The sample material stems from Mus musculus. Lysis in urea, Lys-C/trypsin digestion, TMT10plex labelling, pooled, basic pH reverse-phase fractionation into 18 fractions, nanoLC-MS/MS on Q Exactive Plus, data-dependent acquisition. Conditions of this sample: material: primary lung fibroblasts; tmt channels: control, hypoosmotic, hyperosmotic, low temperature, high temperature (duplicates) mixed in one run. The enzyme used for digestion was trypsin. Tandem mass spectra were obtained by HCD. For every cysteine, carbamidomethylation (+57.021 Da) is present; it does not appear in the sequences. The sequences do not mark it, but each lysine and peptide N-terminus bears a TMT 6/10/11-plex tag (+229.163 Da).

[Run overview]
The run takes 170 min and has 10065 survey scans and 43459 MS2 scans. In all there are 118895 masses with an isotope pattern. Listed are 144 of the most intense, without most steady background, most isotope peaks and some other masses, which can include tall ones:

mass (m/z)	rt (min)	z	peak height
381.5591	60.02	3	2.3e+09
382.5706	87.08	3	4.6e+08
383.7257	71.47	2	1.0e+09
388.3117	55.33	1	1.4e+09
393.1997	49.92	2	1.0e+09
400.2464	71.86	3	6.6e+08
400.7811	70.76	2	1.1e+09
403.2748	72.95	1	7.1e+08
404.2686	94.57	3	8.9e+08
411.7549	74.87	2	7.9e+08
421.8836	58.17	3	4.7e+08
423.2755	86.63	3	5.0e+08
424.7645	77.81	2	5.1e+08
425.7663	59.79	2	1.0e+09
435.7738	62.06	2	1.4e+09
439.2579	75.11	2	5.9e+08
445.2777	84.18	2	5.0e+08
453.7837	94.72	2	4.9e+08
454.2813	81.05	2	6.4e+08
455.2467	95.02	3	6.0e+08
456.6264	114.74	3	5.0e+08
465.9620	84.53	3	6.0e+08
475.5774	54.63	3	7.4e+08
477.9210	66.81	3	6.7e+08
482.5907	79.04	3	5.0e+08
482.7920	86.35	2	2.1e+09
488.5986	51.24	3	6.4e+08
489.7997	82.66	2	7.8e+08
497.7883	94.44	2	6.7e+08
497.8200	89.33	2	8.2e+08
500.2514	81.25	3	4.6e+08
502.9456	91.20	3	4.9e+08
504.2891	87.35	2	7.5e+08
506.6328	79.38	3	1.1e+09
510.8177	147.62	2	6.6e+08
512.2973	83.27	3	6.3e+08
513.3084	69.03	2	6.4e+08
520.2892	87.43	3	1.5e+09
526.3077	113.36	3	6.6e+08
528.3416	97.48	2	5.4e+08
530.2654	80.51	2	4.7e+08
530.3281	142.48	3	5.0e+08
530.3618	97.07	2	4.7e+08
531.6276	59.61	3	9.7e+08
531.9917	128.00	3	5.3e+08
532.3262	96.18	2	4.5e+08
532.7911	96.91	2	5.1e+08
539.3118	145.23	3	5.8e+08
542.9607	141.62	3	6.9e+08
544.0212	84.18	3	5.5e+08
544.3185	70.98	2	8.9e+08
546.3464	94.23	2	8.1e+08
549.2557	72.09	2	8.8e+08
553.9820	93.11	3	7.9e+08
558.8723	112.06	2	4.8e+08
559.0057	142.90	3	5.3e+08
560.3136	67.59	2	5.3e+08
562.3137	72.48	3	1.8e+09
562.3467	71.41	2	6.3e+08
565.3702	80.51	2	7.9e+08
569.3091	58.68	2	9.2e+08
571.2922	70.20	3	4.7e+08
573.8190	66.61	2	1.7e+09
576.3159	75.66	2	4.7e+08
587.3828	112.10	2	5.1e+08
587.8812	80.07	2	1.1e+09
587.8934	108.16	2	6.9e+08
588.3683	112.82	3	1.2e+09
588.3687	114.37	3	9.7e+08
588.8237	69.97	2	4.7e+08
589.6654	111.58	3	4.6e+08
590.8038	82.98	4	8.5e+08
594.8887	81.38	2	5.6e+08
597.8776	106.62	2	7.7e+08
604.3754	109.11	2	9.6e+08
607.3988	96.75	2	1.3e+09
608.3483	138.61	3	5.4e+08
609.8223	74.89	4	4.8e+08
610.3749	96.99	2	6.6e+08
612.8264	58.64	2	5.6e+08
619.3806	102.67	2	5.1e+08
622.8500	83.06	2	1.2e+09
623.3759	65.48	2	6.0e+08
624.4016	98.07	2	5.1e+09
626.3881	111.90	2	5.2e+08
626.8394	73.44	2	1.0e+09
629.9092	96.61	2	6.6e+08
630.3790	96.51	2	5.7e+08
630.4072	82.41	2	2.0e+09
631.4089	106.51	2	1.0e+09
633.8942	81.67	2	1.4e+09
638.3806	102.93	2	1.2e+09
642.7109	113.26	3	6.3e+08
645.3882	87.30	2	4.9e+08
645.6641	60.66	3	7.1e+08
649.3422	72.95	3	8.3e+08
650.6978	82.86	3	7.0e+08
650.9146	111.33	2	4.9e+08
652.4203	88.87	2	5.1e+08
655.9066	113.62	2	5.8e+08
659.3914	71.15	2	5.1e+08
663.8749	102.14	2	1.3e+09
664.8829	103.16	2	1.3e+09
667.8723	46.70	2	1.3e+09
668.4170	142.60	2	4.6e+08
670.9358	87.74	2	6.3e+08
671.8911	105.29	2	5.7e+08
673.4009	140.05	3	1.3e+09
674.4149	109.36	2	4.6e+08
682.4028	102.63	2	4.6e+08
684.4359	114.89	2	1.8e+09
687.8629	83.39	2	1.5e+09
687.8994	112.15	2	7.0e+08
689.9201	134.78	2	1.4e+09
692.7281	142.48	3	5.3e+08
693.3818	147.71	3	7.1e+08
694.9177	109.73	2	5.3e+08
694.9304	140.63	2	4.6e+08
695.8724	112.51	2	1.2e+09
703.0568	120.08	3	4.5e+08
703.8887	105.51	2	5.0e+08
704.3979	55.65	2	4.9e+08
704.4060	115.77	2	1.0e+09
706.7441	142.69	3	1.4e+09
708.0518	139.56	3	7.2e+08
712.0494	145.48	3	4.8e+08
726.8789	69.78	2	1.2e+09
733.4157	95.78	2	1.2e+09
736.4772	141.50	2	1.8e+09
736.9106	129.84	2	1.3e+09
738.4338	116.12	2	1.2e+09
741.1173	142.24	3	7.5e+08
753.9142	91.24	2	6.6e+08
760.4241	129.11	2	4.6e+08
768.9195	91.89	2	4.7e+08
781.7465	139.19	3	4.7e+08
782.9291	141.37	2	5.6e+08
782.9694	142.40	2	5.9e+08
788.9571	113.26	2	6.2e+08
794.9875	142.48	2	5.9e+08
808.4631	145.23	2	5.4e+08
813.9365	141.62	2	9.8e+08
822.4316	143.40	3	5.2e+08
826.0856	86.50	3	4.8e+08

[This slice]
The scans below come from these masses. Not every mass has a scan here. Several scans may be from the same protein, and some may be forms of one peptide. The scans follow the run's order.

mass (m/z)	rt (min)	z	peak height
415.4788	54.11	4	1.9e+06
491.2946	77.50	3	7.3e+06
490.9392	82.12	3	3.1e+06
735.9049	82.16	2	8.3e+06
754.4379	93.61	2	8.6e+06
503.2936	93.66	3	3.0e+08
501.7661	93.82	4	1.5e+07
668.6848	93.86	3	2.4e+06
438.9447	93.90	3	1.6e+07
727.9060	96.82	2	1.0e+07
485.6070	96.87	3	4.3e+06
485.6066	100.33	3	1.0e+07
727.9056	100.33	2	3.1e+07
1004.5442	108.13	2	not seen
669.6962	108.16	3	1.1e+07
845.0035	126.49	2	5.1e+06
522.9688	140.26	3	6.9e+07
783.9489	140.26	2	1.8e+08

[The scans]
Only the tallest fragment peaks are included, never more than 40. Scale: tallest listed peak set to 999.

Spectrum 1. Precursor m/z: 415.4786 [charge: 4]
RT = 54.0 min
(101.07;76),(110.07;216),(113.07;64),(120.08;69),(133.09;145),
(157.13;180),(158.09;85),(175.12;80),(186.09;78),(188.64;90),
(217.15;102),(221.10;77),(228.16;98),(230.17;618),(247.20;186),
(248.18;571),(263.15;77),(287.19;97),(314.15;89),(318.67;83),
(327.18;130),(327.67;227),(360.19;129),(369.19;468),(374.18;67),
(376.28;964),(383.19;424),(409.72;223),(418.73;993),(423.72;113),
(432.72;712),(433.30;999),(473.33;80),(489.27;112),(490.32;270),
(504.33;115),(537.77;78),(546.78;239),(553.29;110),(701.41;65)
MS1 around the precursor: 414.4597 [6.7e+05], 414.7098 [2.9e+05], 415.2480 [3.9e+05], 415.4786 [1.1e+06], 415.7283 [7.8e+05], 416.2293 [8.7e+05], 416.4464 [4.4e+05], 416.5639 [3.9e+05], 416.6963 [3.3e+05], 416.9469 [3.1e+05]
Proposed sequence: unidentified

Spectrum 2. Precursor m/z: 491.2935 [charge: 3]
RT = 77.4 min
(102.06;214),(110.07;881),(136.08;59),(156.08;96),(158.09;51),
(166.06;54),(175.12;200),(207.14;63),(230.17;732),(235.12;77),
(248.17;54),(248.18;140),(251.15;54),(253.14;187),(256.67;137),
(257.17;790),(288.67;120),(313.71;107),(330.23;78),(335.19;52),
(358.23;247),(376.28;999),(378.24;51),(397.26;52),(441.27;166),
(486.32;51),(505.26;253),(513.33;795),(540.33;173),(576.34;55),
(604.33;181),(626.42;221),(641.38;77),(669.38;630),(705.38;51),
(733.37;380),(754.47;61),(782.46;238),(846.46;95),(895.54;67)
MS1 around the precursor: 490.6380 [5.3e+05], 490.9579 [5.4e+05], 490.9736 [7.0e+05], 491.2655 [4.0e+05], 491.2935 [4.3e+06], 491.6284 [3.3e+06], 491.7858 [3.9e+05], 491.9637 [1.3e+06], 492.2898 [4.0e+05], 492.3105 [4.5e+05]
Proposed sequence: QM[Oxidation]VEILHK
Probability: 99%
Fragment matches: immonium E (102.06), immonium H (110.07), whole tag (230.17), internal LH (251.15), y2++ (257.17), y3++ (313.71), a1 (330.23), b1 (358.23), y1 (376.28), b2-CH4SO (441.27), b2 (505.26), y2 (513.33), b3-CH4SO (540.33), a3 (576.34), b3 (604.33), y3 (626.42), b4-CH4SO (669.38), a4 (705.38), b4 (733.37), b5-CH4SO (782.46), b5 (846.46), b6-CH4SO (895.54)

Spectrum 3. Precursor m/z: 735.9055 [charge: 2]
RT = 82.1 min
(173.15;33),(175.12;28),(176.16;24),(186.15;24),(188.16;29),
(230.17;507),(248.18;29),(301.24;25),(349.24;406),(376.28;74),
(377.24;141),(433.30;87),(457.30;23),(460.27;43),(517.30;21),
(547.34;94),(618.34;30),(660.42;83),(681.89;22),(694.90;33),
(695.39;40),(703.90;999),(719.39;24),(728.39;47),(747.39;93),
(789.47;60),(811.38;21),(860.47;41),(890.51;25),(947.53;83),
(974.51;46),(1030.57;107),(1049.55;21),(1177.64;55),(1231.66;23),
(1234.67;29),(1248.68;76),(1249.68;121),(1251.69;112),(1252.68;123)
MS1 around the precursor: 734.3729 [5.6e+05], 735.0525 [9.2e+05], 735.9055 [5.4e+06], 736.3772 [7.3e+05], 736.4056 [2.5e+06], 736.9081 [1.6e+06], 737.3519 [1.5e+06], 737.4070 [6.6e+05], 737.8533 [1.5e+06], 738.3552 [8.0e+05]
Proposed sequence: FM[Oxidation]GTELNGK
Probability: 99%
Fragment matches: whole tag (230.17), a1 (349.24), y1 (376.28), b1 (377.24), y2 (433.30), b2-CH4SO (460.27), b3-CH4SO (517.30), y3 (547.34), b4-CH4SO (618.34), y4 (660.42), precursor-CH4SO++ (703.90), b5-CH4SO (747.39), y5 (789.47), b5 (811.38), b6-CH4SO (860.47), y6 (890.51), y7 (947.53), b7-CH4SO (974.51), y8-CH4SO (1030.57)

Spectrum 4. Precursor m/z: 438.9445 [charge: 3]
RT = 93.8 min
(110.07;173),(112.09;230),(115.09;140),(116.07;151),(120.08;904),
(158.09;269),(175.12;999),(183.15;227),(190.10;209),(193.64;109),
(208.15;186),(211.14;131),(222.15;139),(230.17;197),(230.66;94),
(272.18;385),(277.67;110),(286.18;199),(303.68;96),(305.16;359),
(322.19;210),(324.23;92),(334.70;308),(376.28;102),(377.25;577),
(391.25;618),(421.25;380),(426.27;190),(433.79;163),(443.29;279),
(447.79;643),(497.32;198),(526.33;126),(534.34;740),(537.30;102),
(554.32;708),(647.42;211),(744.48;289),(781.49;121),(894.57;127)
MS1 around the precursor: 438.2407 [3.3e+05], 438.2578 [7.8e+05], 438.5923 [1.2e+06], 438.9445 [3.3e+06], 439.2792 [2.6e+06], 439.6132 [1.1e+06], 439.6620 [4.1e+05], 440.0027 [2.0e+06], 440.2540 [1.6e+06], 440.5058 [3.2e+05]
Proposed sequence: RGQPLLVFR
Probability: 99%
Fragment matches: immonium R-NH3 (112.09), immonium F (120.08), y1-NH3 (158.09), y1 (175.12), internal PL-CO (183.15), b1++ (193.64), internal PL (211.14), b2++ (222.15), whole tag (230.17), b3-NH3++ (277.67), b3++ (286.18), y2-NH3 (305.16), y2 (322.19), internal PLL (324.23), b4++ (334.70), b5++ (391.25), y3 (421.25), b2-NH3 (426.27), b2 (443.29), b6++ (447.79), b7++ (497.32), y4 (534.34), b3-NH3 (554.32), y5 (647.42), y6 (744.48), b5 (781.49), b6 (894.57)

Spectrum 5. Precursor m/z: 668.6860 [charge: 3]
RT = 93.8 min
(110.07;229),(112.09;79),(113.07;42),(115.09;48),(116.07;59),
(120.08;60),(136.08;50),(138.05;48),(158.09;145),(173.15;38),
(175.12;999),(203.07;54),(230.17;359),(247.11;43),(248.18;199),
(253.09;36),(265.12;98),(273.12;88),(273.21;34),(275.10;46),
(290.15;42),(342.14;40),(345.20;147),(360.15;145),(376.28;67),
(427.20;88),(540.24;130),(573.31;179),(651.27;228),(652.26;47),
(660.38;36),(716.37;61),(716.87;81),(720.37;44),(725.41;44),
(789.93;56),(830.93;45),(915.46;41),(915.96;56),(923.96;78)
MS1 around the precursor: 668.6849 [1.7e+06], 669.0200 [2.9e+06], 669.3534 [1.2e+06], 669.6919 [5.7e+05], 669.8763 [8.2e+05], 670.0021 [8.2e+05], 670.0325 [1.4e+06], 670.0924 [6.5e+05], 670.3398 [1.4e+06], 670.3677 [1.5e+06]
Proposed sequence: DIDFLKEEEHDR
Probability: 99%
Fragment matches: immonium H (110.07), immonium R-NH3 (112.09), immonium F (120.08), y1-NH3 (158.09), y1 (175.12), whole tag (230.17), internal HD (253.09), y2-NH3 (273.12), y2 (290.15), b1 (345.20), y3 (427.20), b3 (573.31), b7++ (660.38), y9++ (716.37), y9++ M+1 (716.87), b4 (720.37), b11++ (915.46), b11++ M+1 (915.96)

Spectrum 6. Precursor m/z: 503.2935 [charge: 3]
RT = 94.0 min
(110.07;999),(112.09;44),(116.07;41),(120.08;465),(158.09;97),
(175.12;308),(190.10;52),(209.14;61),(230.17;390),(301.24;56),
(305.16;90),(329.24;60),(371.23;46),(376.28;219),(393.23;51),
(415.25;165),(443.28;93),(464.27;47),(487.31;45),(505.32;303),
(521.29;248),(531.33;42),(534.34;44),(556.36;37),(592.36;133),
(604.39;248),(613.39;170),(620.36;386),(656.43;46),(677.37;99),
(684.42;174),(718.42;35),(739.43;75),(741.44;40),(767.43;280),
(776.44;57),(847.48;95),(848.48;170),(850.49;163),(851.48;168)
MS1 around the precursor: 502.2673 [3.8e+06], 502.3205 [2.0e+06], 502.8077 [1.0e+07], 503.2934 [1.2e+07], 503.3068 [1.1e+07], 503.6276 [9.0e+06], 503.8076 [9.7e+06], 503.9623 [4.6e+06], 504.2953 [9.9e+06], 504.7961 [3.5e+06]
Proposed sequence: YAGVFHVEK
Probability: 99%
Fragment matches: immonium H (110.07), immonium F (120.08), whole tag (230.17), y4++ (371.23), y1 (376.28), b1 (393.23), b2 (464.27), y2-H2O (487.31), y2 (505.32), b3 (521.29), a4 (592.36), y3 (604.39), b4 (620.36), a5 (739.43), y4 (741.44), b5 (767.43)
Probably mixed in: VNLGAFR, 2+, precursor 503.31. Ions: y1 (175.12), b2 (443.28), b3 (556.36), b4 (613.39), y6 (677.37), b5 (684.42)

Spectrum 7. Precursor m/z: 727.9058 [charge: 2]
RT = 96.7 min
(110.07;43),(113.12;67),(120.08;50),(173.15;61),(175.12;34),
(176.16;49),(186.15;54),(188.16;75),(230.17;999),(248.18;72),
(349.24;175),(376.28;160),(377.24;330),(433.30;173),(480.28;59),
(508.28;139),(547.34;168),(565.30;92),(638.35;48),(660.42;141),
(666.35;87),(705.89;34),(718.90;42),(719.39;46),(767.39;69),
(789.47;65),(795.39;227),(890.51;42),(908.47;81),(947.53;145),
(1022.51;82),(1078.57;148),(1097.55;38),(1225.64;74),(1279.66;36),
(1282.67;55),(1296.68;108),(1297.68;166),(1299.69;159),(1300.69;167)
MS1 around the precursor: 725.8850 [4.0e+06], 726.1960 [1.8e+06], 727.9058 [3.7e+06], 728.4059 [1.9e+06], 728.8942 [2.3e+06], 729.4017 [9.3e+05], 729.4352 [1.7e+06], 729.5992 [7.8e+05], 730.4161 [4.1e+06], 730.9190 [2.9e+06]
Compared with scan 3, this peptide measures about 16.00 Da lighter. The peaks in common include scan 3's b1, y1, y2, y3, y4, y5, y6 and y7. Moved by the same mass: that scan's b5 to 795.39.
Proposed sequence: FMGTELNGK
Probability: 99%
Fragment matches: immonium F (120.08), whole tag (230.17), a1 (349.24), y1 (376.28), b1 (377.24), y2 (433.30), a2 (480.28), b2 (508.28), y3 (547.34), b3 (565.30), a4 (638.35), y4 (660.42), b4 (666.35), precursor-H2O++ (718.90), precursor-NH3++ (719.39), a5 (767.39), y5 (789.47), b5 (795.39), y6 (890.51), b6 (908.47), y7 (947.53), b7 (1022.51), y8 (1078.57)

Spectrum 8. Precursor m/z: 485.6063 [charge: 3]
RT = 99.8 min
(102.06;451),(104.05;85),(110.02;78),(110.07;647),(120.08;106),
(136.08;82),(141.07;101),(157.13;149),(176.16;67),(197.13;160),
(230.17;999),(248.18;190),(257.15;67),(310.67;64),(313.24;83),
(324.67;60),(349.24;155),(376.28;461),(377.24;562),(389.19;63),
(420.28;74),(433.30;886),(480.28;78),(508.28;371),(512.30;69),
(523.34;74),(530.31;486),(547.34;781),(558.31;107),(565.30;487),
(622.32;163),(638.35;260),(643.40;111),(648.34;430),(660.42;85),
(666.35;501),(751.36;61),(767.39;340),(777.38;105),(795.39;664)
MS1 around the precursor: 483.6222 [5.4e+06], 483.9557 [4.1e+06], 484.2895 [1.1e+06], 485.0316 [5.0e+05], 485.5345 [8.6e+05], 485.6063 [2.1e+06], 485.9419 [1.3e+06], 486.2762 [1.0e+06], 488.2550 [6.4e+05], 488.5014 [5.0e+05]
Same neutral mass as scan 7, in a different charge state, but 3 min later. Shared peaks include scan 7's b2, b3, b4, b5, y1, y2, y3 and y4.
Proposed sequence: FMGTELNGK
Probability: 99%
Fragment matches: immonium E (102.06), immonium M (104.05), immonium F (120.08), whole tag (230.17), a1 (349.24), y1 (376.28), b1 (377.24), y2 (433.30), a2 (480.28), b2 (508.28), y3-NH3 (530.31), y3 (547.34), b3 (565.30), a4 (638.35), y4-NH3 (643.40), b4-H2O (648.34), y4 (660.42), b4 (666.35), a5 (767.39), b5-H2O (777.38), b5 (795.39)

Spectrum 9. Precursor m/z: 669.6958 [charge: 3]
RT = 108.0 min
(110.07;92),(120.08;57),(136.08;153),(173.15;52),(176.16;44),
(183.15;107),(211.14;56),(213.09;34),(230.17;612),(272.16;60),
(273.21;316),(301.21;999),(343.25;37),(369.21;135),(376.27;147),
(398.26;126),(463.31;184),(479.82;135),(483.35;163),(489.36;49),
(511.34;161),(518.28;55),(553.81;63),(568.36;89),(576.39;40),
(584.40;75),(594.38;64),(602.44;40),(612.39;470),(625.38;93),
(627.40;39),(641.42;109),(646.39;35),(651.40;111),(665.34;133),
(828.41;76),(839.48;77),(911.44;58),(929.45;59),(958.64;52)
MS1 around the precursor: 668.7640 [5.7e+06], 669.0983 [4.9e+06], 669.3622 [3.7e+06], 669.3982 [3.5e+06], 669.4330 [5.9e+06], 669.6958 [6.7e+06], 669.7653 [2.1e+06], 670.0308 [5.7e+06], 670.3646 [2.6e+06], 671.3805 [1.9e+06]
Proposed sequence: GGSSFYTLTSSNISK
Probability: 99%
Fragment matches: immonium F (120.08), immonium Y (136.08), whole tag (230.17), y1 (376.27), y2 (463.31), b4 (518.28), y3 (576.39), b5 (665.34), b6 (828.41), b7-H2O (911.44), b7 (929.45)

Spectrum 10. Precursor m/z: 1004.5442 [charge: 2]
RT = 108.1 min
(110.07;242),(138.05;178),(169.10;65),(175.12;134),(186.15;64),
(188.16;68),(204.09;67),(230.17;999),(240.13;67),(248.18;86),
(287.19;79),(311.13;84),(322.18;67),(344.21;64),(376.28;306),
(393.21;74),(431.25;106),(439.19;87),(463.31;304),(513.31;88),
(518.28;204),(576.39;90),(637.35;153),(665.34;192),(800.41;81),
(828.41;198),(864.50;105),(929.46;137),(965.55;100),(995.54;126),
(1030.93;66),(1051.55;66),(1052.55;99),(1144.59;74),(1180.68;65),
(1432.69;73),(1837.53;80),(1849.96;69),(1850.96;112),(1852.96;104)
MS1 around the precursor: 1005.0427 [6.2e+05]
Proposed sequence: GGSSFYTLTSSNISK at M+1
Probability: 99%
Fragment matches: whole tag (230.17), b1 (287.19), b2 (344.21), y1 (376.28), b3 (431.25), y2 (463.31), b4 (518.28), y3 (576.39), a5 (637.35), b5 (665.34), a6 (800.41), b6 (828.41), y6 (864.50), b7 (929.46), y7 (965.55), precursor-NH3++ (995.54)

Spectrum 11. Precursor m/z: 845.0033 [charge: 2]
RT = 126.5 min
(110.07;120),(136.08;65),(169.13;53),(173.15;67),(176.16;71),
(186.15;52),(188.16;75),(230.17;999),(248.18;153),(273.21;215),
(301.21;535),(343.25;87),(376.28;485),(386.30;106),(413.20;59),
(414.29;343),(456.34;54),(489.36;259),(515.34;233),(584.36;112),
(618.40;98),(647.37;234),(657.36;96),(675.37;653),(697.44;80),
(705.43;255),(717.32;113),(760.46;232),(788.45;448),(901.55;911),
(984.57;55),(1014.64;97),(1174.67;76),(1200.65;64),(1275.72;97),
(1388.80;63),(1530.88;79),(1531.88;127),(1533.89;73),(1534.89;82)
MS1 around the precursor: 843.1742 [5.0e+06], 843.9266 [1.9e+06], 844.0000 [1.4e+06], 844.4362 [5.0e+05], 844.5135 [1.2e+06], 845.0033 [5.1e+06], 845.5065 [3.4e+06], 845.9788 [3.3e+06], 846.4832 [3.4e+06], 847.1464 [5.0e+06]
Proposed sequence: ALTCIPVSELK
Probability: 99%
Fragment matches: whole tag (230.17), a1 (273.21), b1 (301.21), y1 (376.28), a2 (386.30), internal PVSE (413.20), b2 (414.29), y2 (489.36), b3 (515.34), y3 (618.40), a4 (647.37), b4-H2O (657.36), b4 (675.37), y4 (705.43), a5 (760.46), b5 (788.45), y6 (901.55), b7 (984.57), y7 (1014.64), y8 (1174.67), b9 (1200.65), y9 (1275.72), y10 (1388.80)

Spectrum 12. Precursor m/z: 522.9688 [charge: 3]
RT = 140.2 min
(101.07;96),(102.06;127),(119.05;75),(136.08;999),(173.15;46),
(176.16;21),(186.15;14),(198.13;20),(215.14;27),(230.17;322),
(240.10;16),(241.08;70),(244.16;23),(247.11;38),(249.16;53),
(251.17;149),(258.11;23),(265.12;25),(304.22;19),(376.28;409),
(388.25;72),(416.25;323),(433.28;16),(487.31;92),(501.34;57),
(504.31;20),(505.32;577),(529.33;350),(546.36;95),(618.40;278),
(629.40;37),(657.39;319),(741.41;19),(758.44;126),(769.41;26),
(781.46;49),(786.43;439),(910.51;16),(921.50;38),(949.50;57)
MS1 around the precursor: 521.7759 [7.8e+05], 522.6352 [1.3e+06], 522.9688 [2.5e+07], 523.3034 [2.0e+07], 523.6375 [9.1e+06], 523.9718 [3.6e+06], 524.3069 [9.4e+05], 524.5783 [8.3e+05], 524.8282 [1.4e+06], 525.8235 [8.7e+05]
Proposed sequence: WIQEYLEK
Probability: 99%
Fragment matches: immonium Q (101.07), immonium E (102.06), immonium Y (136.08), whole tag (230.17), internal QE-H2O (240.10), y2-H2O++ (244.16), internal QE (258.11), y1 (376.28), a1 (388.25), b1 (416.25), y2-H2O (487.31), a2 (501.34), y2 (505.32), b2 (529.33), y3 (618.40), a3 (629.40), b3 (657.39), a4 (758.44), b4-NH3 (769.41), y4 (781.46), b4 (786.43), y5 (910.51), a5 (921.50), b5 (949.50)

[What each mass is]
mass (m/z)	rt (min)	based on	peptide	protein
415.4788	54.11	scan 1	unassigned	-
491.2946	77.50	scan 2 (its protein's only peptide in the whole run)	QM[Oxidation]VEILHK	Glrx3 (rests on one peptide)
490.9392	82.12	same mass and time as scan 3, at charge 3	FM[Oxidation]GTELNGK	Phgdh
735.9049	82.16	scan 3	FM[Oxidation]GTELNGK	Phgdh
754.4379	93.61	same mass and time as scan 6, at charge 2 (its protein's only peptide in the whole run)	YAGVFHVEK	Cd44 (rests on one peptide)
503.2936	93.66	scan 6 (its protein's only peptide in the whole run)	YAGVFHVEK	Cd44 (rests on one peptide)
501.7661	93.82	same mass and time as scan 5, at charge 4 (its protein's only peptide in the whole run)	DIDFLKEEEHDR	Impdh2 (rests on one peptide)
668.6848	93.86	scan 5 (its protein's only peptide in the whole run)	DIDFLKEEEHDR	Impdh2 (rests on one peptide)
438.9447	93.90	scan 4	RGQPLLVFR	Phgdh
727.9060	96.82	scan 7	FMGTELNGK	Phgdh
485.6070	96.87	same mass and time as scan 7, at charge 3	FMGTELNGK	Phgdh
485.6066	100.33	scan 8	FMGTELNGK	Phgdh
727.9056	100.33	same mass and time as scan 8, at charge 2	FMGTELNGK	Phgdh
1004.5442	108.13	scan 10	GGSSFYTLTSSNISK at M+1	Nup133
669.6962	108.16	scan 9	GGSSFYTLTSSNISK	Nup133
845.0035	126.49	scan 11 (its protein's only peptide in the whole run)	ALTCIPVSELK	Ngly1 (rests on one peptide)
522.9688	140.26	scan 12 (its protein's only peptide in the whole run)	WIQEYLEK	Cxcl12 (rests on one peptide)
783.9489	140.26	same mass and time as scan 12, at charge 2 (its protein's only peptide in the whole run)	WIQEYLEK	Cxcl12 (rests on one peptide)

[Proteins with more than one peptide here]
- Scans 3, 4, 7 and 8: 2 peptides of D-3-phosphoglycerate dehydrogenase (Phgdh, Q61753). These scans cover residues 138-146 and 461-469 of its 533 residues.